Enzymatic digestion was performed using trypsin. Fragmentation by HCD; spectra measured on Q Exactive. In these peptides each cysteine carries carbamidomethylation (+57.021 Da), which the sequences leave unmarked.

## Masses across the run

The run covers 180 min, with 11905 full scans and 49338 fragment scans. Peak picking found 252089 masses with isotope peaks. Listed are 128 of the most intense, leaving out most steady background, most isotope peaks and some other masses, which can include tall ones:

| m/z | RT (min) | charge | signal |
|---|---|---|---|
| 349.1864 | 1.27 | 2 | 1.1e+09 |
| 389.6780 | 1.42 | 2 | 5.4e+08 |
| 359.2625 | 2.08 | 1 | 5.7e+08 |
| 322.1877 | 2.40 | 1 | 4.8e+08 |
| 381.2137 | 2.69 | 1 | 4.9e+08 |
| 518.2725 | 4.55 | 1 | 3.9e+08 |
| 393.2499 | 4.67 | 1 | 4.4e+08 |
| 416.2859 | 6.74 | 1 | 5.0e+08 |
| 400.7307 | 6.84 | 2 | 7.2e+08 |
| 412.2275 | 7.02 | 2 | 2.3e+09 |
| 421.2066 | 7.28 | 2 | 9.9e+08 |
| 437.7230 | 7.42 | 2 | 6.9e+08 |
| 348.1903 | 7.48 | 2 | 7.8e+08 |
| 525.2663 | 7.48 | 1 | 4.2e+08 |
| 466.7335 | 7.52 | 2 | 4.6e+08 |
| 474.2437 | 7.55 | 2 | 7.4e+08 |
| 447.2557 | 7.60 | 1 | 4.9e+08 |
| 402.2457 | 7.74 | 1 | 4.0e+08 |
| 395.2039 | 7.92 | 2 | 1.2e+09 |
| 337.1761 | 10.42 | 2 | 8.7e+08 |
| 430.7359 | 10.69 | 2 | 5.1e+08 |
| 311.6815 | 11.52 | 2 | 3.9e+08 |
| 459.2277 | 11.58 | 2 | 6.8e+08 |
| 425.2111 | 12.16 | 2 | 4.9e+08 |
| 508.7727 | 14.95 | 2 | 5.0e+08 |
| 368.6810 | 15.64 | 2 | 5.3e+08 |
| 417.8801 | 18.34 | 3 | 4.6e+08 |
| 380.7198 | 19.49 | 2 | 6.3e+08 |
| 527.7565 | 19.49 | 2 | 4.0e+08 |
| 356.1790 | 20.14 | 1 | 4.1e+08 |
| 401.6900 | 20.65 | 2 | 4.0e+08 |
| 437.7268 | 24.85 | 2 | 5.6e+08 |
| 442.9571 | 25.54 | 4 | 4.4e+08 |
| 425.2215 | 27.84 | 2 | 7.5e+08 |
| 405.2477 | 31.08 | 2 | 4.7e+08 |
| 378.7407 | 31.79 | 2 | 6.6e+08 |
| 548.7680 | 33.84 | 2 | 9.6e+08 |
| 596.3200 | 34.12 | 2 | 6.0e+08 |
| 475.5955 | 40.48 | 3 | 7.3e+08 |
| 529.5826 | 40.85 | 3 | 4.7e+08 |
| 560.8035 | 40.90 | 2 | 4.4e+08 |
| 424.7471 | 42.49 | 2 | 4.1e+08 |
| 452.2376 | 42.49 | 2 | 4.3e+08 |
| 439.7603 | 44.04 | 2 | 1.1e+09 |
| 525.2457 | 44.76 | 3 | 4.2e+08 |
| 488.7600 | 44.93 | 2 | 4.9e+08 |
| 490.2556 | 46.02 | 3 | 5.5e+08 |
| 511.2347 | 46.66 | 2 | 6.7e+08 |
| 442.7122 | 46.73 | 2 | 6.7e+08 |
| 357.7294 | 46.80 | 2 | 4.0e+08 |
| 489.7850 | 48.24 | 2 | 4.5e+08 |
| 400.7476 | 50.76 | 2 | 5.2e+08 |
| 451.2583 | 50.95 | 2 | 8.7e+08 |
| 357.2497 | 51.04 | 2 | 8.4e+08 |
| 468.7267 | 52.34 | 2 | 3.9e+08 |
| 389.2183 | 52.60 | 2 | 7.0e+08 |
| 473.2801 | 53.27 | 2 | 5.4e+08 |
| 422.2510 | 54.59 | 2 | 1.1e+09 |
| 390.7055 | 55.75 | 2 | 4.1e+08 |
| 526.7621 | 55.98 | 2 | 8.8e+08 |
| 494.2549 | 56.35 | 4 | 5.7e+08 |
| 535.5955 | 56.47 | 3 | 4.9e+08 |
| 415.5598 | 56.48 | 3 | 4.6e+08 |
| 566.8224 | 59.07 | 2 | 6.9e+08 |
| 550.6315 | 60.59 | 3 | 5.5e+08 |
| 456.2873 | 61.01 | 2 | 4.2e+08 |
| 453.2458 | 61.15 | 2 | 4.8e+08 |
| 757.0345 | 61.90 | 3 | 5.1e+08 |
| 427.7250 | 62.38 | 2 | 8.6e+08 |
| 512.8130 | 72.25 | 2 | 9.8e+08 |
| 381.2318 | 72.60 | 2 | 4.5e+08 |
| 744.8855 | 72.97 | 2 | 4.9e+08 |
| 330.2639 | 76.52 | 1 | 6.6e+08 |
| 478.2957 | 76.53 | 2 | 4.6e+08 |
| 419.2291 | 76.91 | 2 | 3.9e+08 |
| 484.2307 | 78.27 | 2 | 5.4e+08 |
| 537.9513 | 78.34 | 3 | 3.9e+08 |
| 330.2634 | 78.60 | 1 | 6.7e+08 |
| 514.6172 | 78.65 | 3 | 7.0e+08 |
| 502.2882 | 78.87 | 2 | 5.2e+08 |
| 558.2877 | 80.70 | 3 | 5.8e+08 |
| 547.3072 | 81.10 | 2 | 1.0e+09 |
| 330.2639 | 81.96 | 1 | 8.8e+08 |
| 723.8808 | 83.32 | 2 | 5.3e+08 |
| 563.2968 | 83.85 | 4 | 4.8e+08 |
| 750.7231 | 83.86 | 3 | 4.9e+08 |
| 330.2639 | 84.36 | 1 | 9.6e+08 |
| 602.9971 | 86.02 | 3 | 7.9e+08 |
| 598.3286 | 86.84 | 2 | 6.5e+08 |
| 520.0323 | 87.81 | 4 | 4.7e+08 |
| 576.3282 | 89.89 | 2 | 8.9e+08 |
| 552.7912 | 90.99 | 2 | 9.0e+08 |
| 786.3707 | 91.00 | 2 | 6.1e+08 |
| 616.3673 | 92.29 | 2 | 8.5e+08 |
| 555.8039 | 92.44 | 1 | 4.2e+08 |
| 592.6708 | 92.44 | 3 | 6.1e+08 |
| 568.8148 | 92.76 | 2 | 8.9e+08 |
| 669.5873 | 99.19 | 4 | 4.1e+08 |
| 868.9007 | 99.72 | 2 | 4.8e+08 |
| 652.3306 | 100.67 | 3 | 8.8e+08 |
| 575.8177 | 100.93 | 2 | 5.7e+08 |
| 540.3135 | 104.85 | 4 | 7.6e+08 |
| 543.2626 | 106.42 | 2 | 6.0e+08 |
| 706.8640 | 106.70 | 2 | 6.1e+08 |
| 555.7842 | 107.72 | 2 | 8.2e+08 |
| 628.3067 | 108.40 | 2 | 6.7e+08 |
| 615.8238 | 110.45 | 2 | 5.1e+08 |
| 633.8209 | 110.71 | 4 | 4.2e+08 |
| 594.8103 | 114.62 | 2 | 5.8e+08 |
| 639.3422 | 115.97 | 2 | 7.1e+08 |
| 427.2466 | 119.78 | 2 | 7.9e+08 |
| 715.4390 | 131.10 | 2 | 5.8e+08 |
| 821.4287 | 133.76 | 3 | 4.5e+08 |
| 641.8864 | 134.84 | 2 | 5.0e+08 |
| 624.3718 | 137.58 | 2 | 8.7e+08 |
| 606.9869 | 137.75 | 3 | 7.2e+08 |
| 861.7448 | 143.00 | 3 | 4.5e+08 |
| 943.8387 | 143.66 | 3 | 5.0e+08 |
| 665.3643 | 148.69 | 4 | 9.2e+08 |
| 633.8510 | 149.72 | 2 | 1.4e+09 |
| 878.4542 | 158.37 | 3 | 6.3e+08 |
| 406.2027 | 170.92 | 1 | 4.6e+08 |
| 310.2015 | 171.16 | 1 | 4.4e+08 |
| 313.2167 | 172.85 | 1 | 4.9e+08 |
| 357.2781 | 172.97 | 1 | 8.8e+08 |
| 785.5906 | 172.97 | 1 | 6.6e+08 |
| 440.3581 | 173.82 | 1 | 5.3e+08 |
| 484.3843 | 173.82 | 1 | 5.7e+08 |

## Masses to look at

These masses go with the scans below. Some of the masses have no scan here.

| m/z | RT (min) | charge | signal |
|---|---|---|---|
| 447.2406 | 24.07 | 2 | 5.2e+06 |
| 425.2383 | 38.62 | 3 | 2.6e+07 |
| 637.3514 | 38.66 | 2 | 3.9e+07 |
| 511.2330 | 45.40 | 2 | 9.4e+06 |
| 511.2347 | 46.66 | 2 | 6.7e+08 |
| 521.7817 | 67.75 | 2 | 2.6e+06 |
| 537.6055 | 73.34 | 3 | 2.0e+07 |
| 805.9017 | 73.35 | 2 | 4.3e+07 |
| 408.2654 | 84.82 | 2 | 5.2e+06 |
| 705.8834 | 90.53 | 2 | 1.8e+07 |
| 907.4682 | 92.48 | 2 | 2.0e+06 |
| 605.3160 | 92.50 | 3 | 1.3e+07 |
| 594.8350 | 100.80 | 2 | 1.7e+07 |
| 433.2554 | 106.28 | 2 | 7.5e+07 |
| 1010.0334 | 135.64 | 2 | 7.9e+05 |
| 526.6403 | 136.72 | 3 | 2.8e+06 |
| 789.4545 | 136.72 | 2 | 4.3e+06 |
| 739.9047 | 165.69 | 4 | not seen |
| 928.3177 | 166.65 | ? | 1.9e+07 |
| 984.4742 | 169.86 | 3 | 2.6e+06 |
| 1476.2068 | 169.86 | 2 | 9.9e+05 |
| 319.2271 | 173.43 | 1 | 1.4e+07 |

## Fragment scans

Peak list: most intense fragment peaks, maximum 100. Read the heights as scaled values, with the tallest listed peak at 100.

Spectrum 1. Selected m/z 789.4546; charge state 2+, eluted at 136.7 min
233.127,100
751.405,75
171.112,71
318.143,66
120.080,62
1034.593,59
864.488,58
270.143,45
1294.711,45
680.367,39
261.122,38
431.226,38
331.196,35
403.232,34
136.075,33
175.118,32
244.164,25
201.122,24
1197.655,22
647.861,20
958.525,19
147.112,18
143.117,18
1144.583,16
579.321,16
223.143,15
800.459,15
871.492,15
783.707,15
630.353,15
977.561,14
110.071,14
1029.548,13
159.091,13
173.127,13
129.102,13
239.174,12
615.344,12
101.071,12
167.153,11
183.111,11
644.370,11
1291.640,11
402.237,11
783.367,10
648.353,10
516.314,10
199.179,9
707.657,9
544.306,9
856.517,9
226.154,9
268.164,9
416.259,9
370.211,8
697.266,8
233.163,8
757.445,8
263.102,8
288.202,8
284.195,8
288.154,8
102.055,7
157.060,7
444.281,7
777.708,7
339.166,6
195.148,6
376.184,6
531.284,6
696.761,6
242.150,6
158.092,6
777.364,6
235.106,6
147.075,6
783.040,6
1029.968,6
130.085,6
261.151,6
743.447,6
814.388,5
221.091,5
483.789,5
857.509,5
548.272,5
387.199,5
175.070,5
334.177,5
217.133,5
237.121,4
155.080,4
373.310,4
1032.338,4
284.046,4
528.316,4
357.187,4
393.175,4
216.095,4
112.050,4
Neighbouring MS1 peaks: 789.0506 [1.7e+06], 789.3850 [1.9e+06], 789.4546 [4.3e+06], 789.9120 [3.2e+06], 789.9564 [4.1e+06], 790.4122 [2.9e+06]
Rank 1: VAIPYGLLATYQLR
Est. probability: 0.99
Competing matches: none in contention
Explained peaks: y_1 at 175.118, y_2 at 288.202, y_3 at 416.259, y_4 at 579.321, y_5 at 680.367, y_6 at 751.405, y_7 at 864.488, y_9 at 1034.593, y_10 at 1197.655, y_11 at 1294.711, y_11++ at 647.861, b_2 at 171.112, b_3 at 284.195, b_5 at 544.306, y_1-NH3 at 158.092, a_2 at 143.117, a_5 at 516.314, internal PYG at 318.143, internal TYQ at 393.175, internal IPYG at 431.226, internal PYGLLA at 615.344, imm(Q) at 101.071, imm(Y) at 136.075

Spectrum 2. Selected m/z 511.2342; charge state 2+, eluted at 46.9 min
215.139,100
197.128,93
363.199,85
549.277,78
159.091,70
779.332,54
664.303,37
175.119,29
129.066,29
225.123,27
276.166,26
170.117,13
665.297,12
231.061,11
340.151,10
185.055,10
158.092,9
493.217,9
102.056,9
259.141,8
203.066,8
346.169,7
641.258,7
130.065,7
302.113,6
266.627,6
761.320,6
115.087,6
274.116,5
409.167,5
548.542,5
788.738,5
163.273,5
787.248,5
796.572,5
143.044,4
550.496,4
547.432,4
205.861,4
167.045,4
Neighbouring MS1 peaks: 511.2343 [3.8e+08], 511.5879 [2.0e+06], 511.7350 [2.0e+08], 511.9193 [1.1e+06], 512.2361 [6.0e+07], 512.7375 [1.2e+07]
Rank 1: EIDDWSTR
Est. probability: 0.99
Competing matches: none in contention
Explained peaks: y_1 at 175.119, y_2 at 276.166, y_3 at 363.199, y_4 at 549.277, y_5 at 664.303, y_6 at 779.332, y_1-NH3 at 158.092, y_2-NH3 at 259.141, y_3-NH3 at 346.169, y_4-NH3++ at 266.627, y_6-H2O at 761.320, b_2-H2O at 225.123, b_3-H2O at 340.151, b_5-H2O at 641.258, a_1 at 102.056, a_2 at 215.139, internal DD-CO at 203.066, internal DD at 231.061, internal WS at 274.116, internal DW at 302.113, imm(W) at 159.091

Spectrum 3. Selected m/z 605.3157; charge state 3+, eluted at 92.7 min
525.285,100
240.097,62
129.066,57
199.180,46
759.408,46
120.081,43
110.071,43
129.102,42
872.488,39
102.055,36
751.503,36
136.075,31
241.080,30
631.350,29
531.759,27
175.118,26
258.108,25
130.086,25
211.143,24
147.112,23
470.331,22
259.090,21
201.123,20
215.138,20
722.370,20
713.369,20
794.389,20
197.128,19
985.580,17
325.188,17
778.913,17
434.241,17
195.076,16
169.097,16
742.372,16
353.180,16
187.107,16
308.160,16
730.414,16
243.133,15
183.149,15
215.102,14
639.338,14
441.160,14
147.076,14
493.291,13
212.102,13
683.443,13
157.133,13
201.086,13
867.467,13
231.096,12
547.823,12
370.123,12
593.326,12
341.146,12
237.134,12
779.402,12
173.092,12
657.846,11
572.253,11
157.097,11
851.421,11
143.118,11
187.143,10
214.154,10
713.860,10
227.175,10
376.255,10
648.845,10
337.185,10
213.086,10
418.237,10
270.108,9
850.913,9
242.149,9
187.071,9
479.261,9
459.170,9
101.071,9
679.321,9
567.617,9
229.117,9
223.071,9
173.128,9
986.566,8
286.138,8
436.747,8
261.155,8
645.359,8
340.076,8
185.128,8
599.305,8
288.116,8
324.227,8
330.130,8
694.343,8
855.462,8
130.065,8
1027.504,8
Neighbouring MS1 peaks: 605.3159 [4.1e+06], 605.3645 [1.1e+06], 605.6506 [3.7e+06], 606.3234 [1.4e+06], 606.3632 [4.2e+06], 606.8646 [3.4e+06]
Rank 1: EQIEEEALINNLRDK
Est. probability: 0.99
Competing matches: none in contention
Explained peaks: y_1 at 147.112, y_3 at 418.237, y_5 at 645.359, y_6 at 759.408, y_7 at 872.488, y_7++ at 436.747, y_8 at 985.580, y_8++ at 493.291, y_10++ at 593.326, y_11++ at 657.846, y_12++ at 722.370, y_13++ at 778.913, b_2 at 258.108, y_1-H2O at 129.102, y_1-NH3 at 130.086, y_6-NH3 at 742.372, y_7-NH3 at 855.462, y_11-H2O++ at 648.845, y_12-H2O++ at 713.369, y_12-NH3++ at 713.860, b_2-H2O at 240.097, b_2-NH3 at 241.080, b_3-H2O at 353.180, a_1 at 102.055, precursor-H2O+++ at 599.305, internal EEA at 330.130, internal EEEA at 459.170, imm(Q) at 101.071

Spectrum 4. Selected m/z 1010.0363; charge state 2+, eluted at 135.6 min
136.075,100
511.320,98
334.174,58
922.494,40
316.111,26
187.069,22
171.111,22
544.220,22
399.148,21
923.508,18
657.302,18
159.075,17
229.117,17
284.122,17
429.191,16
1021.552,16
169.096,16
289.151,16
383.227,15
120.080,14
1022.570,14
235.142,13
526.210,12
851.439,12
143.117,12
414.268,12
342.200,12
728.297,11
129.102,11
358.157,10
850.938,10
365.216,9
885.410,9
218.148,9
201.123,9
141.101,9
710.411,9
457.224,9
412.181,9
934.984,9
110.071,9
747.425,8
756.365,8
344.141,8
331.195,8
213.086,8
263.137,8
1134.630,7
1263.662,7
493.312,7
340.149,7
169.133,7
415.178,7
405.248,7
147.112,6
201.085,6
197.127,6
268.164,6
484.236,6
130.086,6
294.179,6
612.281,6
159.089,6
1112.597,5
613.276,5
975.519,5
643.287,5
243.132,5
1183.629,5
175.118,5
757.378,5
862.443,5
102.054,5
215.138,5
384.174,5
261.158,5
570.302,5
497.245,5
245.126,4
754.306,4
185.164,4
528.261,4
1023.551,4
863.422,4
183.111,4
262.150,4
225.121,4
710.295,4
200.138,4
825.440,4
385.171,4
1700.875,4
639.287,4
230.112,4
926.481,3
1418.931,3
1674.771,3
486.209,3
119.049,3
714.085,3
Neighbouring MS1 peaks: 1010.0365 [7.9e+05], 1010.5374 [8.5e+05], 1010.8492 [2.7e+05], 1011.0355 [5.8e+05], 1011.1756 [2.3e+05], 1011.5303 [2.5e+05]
Rank 1: DAELDLVEIVPDAQPPVAK
Est. probability: 0.99
Competing matches: none in contention
Explained peaks: y_1 at 147.112, y_2 at 218.148, y_4 at 414.268, y_5 at 511.320, y_7 at 710.411, y_8 at 825.440, y_9 at 922.494, y_10 at 1021.552, y_11 at 1134.630, b_2 at 187.069, b_3 at 316.111, b_4 at 429.191, b_5 at 544.220, b_6 at 657.302, b_7 at 756.365, b_8 at 885.410, y_1-H2O at 129.102, y_1-NH3 at 130.086, y_2-H2O at 200.138, y_2-NH3 at 201.123, b_5-H2O at 526.210, b_6-H2O at 639.287, a_2 at 159.075, internal PVA at 268.164, internal PDA at 284.122, internal PPV at 294.179, internal ELD-H2O at 340.149, internal LDL at 342.200, internal ELD at 358.157, internal PPVA at 365.216, internal PDAQ at 412.181, internal DLVE at 457.224, imm(E) at 102.054

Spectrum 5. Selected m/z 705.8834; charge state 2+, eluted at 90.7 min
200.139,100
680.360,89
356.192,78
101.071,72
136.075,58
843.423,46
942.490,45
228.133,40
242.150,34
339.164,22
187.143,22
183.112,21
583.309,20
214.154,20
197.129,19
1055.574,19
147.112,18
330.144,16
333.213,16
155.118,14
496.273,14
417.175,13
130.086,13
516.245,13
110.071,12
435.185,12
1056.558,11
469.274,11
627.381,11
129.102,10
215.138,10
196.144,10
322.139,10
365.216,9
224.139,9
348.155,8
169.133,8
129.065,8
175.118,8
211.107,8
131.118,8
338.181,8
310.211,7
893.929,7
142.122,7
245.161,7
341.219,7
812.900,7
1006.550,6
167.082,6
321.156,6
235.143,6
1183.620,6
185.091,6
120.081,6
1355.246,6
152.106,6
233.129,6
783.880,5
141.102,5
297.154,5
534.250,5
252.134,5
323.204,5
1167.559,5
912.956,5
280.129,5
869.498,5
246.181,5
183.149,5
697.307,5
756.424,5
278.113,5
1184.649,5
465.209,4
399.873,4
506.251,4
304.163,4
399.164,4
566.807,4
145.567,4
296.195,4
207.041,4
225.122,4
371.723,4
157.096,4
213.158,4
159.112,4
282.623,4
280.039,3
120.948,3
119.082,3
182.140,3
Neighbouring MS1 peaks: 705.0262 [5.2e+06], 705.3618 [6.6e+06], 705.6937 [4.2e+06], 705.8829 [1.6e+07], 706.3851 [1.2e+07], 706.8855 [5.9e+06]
Rank 1: NLQIVYPSYSVK
Est. probability: 0.99
Competing matches: none in contention
Explained peaks: y_1 at 147.112, y_2 at 246.181, y_3 at 333.213, y_4 at 496.273, y_5 at 583.309, y_6 at 680.360, y_7 at 843.423, y_8 at 942.490, y_9 at 1055.574, b_2 at 228.133, b_3 at 356.192, b_4 at 469.274, y_1-H2O at 129.102, y_1-NH3 at 130.086, b_2-NH3 at 211.107, b_3-H2O at 338.181, b_3-NH3 at 339.164, a_2 at 200.139, internal PS-CO at 157.096, internal PS-H2O at 167.082, internal PS at 185.091, internal IV at 213.158, internal LQ-CO at 214.154, internal LQ at 242.150, internal YPS-H2O at 330.144, internal QIV at 341.219, internal YPS at 348.155, internal PSYS at 435.185, imm(Q) at 101.071, imm(Y) at 136.075

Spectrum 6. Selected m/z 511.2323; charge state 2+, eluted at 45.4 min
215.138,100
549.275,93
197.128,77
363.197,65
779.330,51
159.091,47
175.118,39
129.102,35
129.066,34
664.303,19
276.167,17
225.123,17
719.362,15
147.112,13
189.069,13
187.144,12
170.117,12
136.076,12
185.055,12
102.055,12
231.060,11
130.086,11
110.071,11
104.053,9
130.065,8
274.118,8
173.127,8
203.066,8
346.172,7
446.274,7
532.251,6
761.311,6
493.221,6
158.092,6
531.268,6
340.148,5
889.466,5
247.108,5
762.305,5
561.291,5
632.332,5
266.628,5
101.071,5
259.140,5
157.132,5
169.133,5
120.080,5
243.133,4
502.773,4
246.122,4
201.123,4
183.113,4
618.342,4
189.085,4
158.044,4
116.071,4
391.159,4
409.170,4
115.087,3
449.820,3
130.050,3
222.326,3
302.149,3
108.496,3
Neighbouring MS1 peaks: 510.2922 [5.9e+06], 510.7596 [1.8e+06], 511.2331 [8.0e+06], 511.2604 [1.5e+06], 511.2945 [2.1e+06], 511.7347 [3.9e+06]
Same precursor as scan 2, but 2 min earlier. The peaks in common include scan 2's y_1, y_2, y_3, y_4, y_5 and y_6.
Rank 1: EIDDWSTR
Est. probability: 0.99
Competing matches: none in contention
Explained peaks: y_1 at 175.118, y_2 at 276.167, y_3 at 363.197, y_4 at 549.275, y_5 at 664.303, y_6 at 779.330, b_2 at 243.133, y_1-NH3 at 158.092, y_2-NH3 at 259.140, y_3-NH3 at 346.172, y_4-H2O at 531.268, y_4-NH3 at 532.251, y_4-NH3++ at 266.628, y_6-NH3 at 762.305, b_2-H2O at 225.123, b_3-H2O at 340.148, a_1 at 102.055, a_2 at 215.138, internal ST at 189.085, internal DD-CO at 203.066, internal DD at 231.060, internal WS-CO at 246.122, internal WS at 274.118, imm(W) at 159.091

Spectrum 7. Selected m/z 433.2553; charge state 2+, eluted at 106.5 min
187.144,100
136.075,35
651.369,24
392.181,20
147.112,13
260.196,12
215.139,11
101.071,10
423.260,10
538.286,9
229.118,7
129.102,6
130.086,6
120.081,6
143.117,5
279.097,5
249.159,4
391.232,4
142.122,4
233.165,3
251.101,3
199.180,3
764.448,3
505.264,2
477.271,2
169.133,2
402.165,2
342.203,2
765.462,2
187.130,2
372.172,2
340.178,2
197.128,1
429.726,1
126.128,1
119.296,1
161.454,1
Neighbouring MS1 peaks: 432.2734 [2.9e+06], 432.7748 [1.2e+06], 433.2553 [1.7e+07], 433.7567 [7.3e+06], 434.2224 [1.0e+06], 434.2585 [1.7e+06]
Rank 1: TLLDYLK
Est. probability: 0.75
Competing matches: TIIDYLK 0.10; TIIDYIK 0.10
Leucine and isoleucine cannot be told apart here.
Explained peaks, assuming the first: y_1 at 147.112, y_2 at 260.196, y_3 at 423.260, y_4 at 538.286, y_5 at 651.369, y_6 at 764.448, b_2 at 215.139, y_1-H2O at 129.102, y_1-NH3 at 130.086, b_2-H2O at 197.128, a_2 at 187.144, internal LD at 229.118, internal DY-CO at 251.101, internal DY at 279.097, internal LLD at 342.203, internal LDY at 392.181, internal LLDY at 505.264, imm(Y) at 136.075

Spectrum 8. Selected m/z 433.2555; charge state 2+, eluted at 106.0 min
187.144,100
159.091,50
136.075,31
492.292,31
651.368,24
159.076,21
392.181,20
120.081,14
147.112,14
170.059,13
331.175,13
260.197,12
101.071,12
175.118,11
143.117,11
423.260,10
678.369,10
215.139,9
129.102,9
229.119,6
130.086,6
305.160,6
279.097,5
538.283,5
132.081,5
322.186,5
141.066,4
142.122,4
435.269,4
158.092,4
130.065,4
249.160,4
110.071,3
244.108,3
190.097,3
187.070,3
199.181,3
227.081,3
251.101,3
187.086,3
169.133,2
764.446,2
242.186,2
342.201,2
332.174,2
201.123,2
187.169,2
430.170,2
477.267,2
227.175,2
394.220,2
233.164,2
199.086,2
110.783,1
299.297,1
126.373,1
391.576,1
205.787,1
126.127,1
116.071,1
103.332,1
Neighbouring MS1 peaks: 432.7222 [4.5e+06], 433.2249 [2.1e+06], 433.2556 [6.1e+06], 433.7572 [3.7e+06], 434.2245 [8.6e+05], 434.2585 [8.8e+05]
Rank 1: TLLDYLK
Est. probability: 0.75
Competing matches: TIIDYLK 0.10; TIIDYIK 0.10
Leucine and isoleucine cannot be told apart here.
Explained peaks, assuming the first: y_1 at 147.112, y_2 at 260.197, y_3 at 423.260, y_4 at 538.283, y_5 at 651.368, y_6 at 764.446, b_2 at 215.139, y_1-H2O at 129.102, y_1-NH3 at 130.086, y_2-H2O at 242.186, a_2 at 187.144, internal LL-CO at 199.181, internal LD-CO at 201.123, internal LL at 227.175, internal LD at 229.119, internal DY-CO at 251.101, internal DY at 279.097, internal LLD at 342.201, internal LDY at 392.181, imm(Y) at 136.075
Probable second peptide in the scan: DAWGIFR (2+, m/z 432.72): y_1 at 175.118, b_2 at 187.070, y_2 at 322.186, b_4 at 430.170, y_3 at 435.269, y_4 at 492.292, y_5 at 678.369

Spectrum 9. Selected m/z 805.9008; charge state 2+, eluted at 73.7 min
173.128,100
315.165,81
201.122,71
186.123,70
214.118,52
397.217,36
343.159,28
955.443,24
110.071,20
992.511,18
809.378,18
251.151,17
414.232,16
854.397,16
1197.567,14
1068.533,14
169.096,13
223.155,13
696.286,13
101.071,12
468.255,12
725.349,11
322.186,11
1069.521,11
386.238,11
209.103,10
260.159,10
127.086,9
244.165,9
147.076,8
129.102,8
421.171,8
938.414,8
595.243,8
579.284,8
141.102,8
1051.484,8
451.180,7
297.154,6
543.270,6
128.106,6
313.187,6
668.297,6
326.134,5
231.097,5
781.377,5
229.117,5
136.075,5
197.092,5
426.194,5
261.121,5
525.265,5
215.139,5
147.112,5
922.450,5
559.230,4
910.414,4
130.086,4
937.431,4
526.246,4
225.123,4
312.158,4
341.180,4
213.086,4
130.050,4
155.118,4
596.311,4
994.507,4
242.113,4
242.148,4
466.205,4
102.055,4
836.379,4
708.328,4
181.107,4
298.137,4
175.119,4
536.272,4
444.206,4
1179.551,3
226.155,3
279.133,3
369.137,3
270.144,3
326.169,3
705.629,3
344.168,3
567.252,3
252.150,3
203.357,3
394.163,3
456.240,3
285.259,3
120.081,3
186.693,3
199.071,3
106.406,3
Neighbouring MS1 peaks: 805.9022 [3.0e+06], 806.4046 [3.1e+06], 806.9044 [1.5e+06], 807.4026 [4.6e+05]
Rank 1: TVNVELTEEQAHIQ
Est. probability: 0.99
Competing matches: none in contention
Explained peaks: y_1 at 147.076, y_2 at 260.159, y_3 at 397.217, y_4 at 468.255, y_5 at 596.311, y_6 at 725.349, y_7 at 854.397, y_8 at 955.443, y_9 at 1068.533, y_10 at 1197.567, b_2 at 201.122, b_3 at 315.165, b_4 at 414.232, b_5 at 543.270, y_1-NH3 at 130.050, y_2-H2O at 242.148, y_5-NH3 at 579.284, y_6-NH3 at 708.328, y_7-H2O at 836.379, y_8-H2O at 937.431, y_8-NH3 at 938.414, y_10-H2O at 1179.551, b_3-H2O at 297.154, b_3-NH3 at 298.137, b_5-H2O at 525.265, b_5-NH3 at 526.246, a_2 at 173.128, a_4 at 386.238, internal AH-CO at 181.107, internal VN-CO at 186.123, internal AH at 209.103, internal TE-H2O at 213.086, internal VN at 214.118, internal LT at 215.139, internal HI-CO at 223.155, internal VE at 229.117, internal TE at 231.097, internal HI at 251.151, internal VNV at 313.187, internal AHI at 322.186, internal NVE at 343.159, internal NVEL at 456.240, internal EQAH at 466.205, imm(Q) at 101.071, imm(E) at 102.055, imm(H) at 110.071

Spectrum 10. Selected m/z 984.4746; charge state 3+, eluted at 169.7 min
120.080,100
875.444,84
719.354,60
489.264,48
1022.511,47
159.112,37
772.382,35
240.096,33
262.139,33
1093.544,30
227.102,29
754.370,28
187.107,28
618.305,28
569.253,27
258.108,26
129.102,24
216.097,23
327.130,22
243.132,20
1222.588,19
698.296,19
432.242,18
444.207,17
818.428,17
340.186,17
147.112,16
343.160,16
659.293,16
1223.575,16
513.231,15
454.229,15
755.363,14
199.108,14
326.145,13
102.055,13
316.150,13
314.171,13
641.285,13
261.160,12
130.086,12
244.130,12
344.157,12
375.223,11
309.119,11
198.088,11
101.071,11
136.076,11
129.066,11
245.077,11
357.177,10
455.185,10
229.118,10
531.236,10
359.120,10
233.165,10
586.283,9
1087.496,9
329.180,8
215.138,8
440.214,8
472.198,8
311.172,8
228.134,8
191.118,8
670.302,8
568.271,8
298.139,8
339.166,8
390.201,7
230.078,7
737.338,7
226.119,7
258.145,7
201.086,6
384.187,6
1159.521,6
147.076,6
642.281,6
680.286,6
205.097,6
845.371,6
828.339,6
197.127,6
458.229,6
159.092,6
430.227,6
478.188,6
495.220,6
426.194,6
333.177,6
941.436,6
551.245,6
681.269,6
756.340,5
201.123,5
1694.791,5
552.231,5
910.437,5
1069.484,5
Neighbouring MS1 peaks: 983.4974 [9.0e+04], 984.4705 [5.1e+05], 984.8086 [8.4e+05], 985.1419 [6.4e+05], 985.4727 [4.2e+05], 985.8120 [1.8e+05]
Rank 1: SVEQSQLPELNDEFLEAFGVTEGGLDK
Est. probability: 0.99
Competing matches: none in contention
Explained peaks: y_1 at 147.112, y_2 at 262.139, y_3 at 375.223, y_4 at 432.242, y_5 at 489.264, y_6 at 618.305, y_7 at 719.354, y_8 at 818.428, y_9 at 875.444, y_10 at 1022.511, y_11 at 1093.544, y_12 at 1222.588, b_2 at 187.107, b_3 at 316.150, b_4 at 444.207, b_5 at 531.236, b_6 at 659.293, b_7 at 772.382, y_1-H2O at 129.102, y_1-NH3 at 130.086, y_2-H2O at 244.130, b_3-H2O at 298.139, b_4-H2O at 426.194, b_5-H2O at 513.231, b_6-H2O at 641.285, b_7-H2O at 754.370, b_7-NH3 at 755.363, a_2 at 159.112, internal QS-H2O at 198.088, internal PE-CO at 199.108, internal EA at 201.086, internal VT at 201.123, internal FG at 205.097, internal EL-CO at 215.138, internal QS at 216.097, internal PE at 227.102, internal LN at 228.134, internal VE at 229.118, internal ND at 230.078, internal FL-CO at 233.165, internal EQ-H2O at 240.096, internal EL at 243.132, internal DE at 245.077, internal EQ at 258.108, internal GVT at 258.145, internal FL at 261.160, internal SQL-H2O at 311.172, internal LEA at 314.171, internal QSQ-H2O at 326.145, internal SQL at 329.180, internal VEQ-H2O at 339.166, internal LPE at 340.186, internal LND at 343.160, internal QSQ at 344.157, internal VEQ at 357.177, internal NDE at 359.120, internal EFL at 390.201, internal PELN at 454.229, internal ELND at 472.198, internal PELND at 569.253, internal PELNDE at 698.296, imm(Q) at 101.071, imm(E) at 102.055, imm(F) at 120.080

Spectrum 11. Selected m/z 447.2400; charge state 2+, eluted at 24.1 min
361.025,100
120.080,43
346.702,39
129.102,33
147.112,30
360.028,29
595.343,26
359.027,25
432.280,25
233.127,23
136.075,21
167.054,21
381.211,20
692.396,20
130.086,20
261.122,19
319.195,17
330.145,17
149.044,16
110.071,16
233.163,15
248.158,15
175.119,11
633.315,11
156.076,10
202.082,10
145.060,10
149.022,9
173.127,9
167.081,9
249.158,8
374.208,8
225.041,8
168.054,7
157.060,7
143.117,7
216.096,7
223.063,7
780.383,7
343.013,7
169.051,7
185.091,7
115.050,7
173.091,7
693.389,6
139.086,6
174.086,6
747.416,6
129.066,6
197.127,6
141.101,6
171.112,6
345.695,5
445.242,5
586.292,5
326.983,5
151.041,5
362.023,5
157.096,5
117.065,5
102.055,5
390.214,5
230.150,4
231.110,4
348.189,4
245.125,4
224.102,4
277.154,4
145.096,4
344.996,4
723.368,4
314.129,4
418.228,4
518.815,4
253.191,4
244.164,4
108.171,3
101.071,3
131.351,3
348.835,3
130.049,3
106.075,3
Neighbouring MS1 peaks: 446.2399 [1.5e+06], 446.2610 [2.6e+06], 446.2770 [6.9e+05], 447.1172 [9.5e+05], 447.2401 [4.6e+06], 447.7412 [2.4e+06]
Rank 1: GGSPYLATK
Est. probability: 0.99
Competing matches: none in contention
Explained peaks: y_1 at 147.112, y_2 at 248.158, y_3 at 319.195, y_4 at 432.280, y_5 at 595.343, y_6 at 692.396, y_6++ at 346.702, y_7++ at 390.214, b_2 at 115.050, b_3 at 202.082, y_1-H2O at 129.102, y_1-NH3 at 130.086, y_2-H2O at 230.150, y_7-H2O++ at 381.211, a_3 at 174.086, internal YLA at 348.189, internal PYL at 374.208, internal PYLA at 445.242, imm(Y) at 136.075

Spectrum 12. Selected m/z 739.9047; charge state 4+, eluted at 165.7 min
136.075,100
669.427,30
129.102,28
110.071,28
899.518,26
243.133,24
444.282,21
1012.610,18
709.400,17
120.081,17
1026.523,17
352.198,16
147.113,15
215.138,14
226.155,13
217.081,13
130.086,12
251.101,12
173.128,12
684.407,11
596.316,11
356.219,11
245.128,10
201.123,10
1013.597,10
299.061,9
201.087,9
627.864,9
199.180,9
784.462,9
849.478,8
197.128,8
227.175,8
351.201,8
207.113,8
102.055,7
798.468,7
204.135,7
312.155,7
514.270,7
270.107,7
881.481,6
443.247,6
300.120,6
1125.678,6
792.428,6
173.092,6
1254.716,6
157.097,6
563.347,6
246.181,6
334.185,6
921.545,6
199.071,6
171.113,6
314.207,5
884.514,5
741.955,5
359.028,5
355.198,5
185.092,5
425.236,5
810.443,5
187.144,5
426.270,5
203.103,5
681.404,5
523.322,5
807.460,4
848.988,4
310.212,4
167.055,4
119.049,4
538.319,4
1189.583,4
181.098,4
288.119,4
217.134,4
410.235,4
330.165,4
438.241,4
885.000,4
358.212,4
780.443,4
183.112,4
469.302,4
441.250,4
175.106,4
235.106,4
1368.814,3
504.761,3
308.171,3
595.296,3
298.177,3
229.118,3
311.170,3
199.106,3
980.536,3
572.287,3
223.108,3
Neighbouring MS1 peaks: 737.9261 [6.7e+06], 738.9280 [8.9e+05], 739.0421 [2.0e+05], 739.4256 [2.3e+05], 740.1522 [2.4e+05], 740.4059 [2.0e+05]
Rank 1: LTHPFITTDYAESLLELITEPKPTVK
Est. probability: 0.99
Competing matches: none in contention
Explained peaks: y_1 at 147.113, y_2 at 246.181, y_4 at 444.282, y_6 at 669.427, y_7 at 798.468, y_8 at 899.518, y_9 at 1012.610, y_10 at 1125.678, y_10++ at 563.347, y_11 at 1254.716, y_11++ at 627.864, y_12++ at 684.407, y_14++ at 784.462, y_14+++ at 523.322, y_15++ at 848.988, y_16++ at 884.514, b_2 at 215.138, b_3 at 352.198, b_5 at 596.316, b_6 at 709.400, b_6++ at 355.198, b_7 at 810.443, b_9 at 1026.523, b_10 at 1189.583, b_10++ at 595.296, y_1-H2O at 129.102, y_1-NH3 at 130.086, y_4-H2O at 426.270, y_8-H2O++ at 441.250, b_2-H2O at 197.128, b_3-H2O at 334.185, b_7-H2O at 792.428, b_9-H2O++ at 504.761, a_2 at 187.144, a_6 at 681.404, internal PT-CO at 171.113, internal AE-CO at 173.092, internal SL-CO at 173.128, internal TT-CO at 175.106, internal PT-H2O at 181.098, internal SL-H2O at 183.112, internal TT-H2O at 185.092, internal TD-H2O at 199.071, internal PT at 199.106, internal LL-CO at 199.180, internal AE at 201.087, internal SL at 201.123, internal TT at 203.103, internal YA-CO at 207.113, internal TD at 217.081, internal PF-CO at 217.134, internal PK at 226.155, internal LL at 227.175, internal YA at 235.106, internal LE at 243.133, internal PF at 245.128, internal AES-H2O at 270.107, internal AES at 288.119, internal PTV at 298.177, internal ESL-H2O at 312.155, internal SLL at 314.207, internal ESL at 330.165, internal LLE at 356.219, internal PFI at 358.212, internal ESLL at 443.247, internal LLEL at 469.302, imm(E) at 102.055, imm(H) at 110.071, imm(F) at 120.081, imm(Y) at 136.075

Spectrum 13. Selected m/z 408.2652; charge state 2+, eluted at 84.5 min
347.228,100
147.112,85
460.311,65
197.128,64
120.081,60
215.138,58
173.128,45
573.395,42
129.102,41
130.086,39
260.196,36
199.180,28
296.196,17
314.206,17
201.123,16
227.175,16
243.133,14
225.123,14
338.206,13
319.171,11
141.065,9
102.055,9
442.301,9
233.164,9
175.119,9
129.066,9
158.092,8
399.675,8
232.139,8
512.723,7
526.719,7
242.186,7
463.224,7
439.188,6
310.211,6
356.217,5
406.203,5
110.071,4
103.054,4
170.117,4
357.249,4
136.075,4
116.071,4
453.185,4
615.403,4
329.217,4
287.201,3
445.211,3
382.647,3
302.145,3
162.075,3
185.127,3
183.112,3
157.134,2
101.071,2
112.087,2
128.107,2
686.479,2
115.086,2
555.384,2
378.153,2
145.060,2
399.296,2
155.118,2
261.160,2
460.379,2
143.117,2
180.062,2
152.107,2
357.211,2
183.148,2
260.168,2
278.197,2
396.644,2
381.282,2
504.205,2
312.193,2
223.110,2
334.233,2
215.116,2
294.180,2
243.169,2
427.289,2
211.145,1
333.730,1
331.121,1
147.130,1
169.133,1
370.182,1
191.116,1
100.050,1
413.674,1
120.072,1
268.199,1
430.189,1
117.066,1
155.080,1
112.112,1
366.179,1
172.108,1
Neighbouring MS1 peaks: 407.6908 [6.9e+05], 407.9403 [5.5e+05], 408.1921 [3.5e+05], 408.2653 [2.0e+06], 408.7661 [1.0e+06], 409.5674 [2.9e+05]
Rank 1: ELLLSLK
Est. probability: 0.95
Competing matches: none in contention
Explained peaks: y_1 at 147.112, y_2 at 260.196, y_3 at 347.228, y_4 at 460.311, y_5 at 573.395, y_5++ at 287.201, y_6 at 686.479, b_2 at 243.133, b_3 at 356.217, y_1-H2O at 129.102, y_1-NH3 at 130.086, y_2-H2O at 242.186, y_2-NH3 at 243.169, y_3-H2O at 329.217, y_4-H2O at 442.301, y_5-H2O at 555.384, y_5-H2O++ at 278.197, b_2-H2O at 225.123, b_3-H2O at 338.206, a_1 at 102.055, a_2 at 215.138, internal LS-CO at 173.128, internal LS-H2O at 183.112, internal LL-CO at 199.180, internal LS at 201.123, internal LL at 227.175, internal LLS-H2O at 296.196, internal LLS at 314.206, internal LLLS at 427.289

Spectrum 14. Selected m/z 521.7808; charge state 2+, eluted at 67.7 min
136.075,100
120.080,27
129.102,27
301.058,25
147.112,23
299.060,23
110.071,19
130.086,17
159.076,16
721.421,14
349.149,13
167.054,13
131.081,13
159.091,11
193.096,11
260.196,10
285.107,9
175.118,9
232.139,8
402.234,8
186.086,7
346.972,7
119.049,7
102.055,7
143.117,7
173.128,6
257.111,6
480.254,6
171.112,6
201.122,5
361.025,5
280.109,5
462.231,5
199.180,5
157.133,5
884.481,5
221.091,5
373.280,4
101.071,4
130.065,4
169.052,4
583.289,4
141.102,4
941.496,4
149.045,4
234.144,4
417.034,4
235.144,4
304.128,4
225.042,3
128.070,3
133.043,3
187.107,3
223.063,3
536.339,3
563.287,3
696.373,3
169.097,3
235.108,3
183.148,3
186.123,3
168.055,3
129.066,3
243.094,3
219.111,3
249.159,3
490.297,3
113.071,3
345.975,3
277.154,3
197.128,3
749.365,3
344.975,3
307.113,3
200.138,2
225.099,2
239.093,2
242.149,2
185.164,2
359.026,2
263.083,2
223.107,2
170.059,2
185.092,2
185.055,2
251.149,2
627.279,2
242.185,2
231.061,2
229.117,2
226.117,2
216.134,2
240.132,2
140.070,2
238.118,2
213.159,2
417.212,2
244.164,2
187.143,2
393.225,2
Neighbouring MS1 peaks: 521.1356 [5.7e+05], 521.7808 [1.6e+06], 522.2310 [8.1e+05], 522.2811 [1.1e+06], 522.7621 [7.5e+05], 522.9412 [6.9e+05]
Rank 1: TGYGQYLLK
Est. probability: 0.99
Competing matches: none in contention
Explained peaks: y_1 at 147.112, y_2 at 260.196, y_3 at 373.280, y_4 at 536.339, y_6 at 721.421, y_7 at 884.481, y_8 at 941.496, b_2 at 159.076, y_1-H2O at 129.102, y_1-NH3 at 130.086, y_2-H2O at 242.185, b_3-H2O at 304.128, a_2 at 131.081, internal YGQ at 349.149, internal GQYL at 462.231, imm(Q) at 101.071, imm(Y) at 136.075

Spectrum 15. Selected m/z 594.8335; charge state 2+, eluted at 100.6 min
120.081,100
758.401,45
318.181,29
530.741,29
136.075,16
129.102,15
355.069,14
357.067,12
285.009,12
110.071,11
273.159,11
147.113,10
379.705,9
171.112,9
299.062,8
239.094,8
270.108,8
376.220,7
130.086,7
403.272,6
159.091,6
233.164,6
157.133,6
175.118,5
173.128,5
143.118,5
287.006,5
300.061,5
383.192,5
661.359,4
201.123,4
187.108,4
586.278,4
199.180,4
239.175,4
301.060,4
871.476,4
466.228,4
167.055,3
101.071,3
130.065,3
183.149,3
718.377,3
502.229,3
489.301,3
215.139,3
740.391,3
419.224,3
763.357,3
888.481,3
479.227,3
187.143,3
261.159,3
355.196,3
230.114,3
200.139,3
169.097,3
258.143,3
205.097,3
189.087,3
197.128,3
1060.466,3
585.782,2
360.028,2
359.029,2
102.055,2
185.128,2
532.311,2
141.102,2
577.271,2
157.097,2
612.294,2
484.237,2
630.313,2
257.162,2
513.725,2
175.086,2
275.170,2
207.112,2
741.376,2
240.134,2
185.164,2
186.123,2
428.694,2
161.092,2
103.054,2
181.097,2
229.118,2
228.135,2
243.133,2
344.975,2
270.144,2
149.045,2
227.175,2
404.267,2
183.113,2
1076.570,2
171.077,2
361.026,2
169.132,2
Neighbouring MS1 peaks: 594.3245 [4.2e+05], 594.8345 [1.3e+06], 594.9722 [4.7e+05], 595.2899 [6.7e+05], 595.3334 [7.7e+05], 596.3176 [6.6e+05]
Rank 1: LGFLPGDLTQK
Est. probability: 0.99
Competing matches: none in contention
Explained peaks: y_1 at 147.113, y_2 at 275.170, y_3 at 376.220, y_4 at 489.301, y_7 at 758.401, y_7++ at 379.705, y_8 at 871.476, b_2 at 171.112, b_3 at 318.181, y_1-H2O at 129.102, y_1-NH3 at 130.086, y_2-H2O at 257.162, y_2-NH3 at 258.143, y_7-H2O at 740.391, y_7-NH3 at 741.376, a_2 at 143.118, internal LT-CO at 187.143, internal LT-H2O at 197.128, internal DL-CO at 201.123, internal GF at 205.097, internal LT at 215.139, internal DL at 229.118, internal TQ at 230.114, internal FL-CO at 233.164, internal FL at 261.159, internal PGD at 270.108, internal LPGD at 383.192, internal PGDLT at 484.237, internal PGDLTQ at 612.294, imm(Q) at 101.071, imm(F) at 120.081

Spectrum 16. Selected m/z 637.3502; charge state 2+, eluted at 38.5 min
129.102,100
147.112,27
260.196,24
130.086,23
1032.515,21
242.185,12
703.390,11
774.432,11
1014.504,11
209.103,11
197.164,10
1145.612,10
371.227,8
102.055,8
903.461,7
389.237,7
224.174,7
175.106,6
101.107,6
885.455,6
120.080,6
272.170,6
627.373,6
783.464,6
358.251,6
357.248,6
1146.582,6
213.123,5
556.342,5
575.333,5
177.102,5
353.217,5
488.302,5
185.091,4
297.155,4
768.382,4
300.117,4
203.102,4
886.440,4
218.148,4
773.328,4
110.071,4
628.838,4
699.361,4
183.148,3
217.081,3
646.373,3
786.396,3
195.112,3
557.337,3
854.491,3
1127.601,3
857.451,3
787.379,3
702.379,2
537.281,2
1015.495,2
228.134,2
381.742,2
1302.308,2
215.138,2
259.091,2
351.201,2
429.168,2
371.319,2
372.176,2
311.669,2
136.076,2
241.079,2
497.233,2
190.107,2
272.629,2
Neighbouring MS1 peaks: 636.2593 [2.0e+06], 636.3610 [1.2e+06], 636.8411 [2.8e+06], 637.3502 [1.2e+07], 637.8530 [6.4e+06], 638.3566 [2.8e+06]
Rank 1: KLEEAGASVELK
Est. probability: 0.99
Competing matches: none in contention
Explained peaks: y_1 at 147.112, y_2 at 260.196, y_3 at 389.237, y_4 at 488.302, y_5 at 575.333, y_6 at 646.373, y_7 at 703.390, y_8 at 774.432, y_10 at 1032.515, y_11 at 1145.612, b_2 at 242.185, b_3 at 371.227, b_7 at 699.361, b_8 at 786.396, b_9 at 885.455, b_10 at 1014.504, b_11 at 1127.601, y_1-H2O at 129.102, y_1-NH3 at 130.086, y_9-NH3 at 886.440, y_10-NH3 at 1015.495, b_2-H2O at 224.174, b_3-H2O at 353.217, b_8-H2O at 768.382, a_1 at 101.107, precursor-NH3++ at 628.838, internal EE-H2O at 241.079, internal EE at 259.091, internal LEE at 372.176, imm(E) at 102.055

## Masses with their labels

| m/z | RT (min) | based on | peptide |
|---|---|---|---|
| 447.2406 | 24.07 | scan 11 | GGSPYLATK |
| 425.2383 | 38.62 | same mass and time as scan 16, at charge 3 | KLEEAGASVELK |
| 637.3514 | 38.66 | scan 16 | KLEEAGASVELK |
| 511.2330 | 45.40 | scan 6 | EIDDWSTR |
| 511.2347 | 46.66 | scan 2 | EIDDWSTR |
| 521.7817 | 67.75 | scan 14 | TGYGQYLLK |
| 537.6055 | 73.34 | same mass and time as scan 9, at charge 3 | TVNVELTEEQAHIQ |
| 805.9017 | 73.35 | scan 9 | TVNVELTEEQAHIQ |
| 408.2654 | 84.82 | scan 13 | ELLLSLK |
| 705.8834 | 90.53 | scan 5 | NLQIVYPSYSVK |
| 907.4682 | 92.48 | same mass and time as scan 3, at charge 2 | EQIEEEALINNLRDK |
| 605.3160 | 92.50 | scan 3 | EQIEEEALINNLRDK |
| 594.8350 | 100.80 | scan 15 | LGFLPGDLTQK |
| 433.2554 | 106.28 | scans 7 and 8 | TLLDYLK (I or L uncertain) |
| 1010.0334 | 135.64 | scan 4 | DAELDLVEIVPDAQPPVAK |
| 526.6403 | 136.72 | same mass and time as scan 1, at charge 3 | VAIPYGLLATYQLR |
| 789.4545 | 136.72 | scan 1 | VAIPYGLLATYQLR |
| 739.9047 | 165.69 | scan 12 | LTHPFITTDYAESLLELITEPKPTVK |
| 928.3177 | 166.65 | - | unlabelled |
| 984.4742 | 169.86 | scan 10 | SVEQSQLPELNDEFLEAFGVTEGGLDK |
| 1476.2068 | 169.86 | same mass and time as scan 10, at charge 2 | SVEQSQLPELNDEFLEAFGVTEGGLDK |
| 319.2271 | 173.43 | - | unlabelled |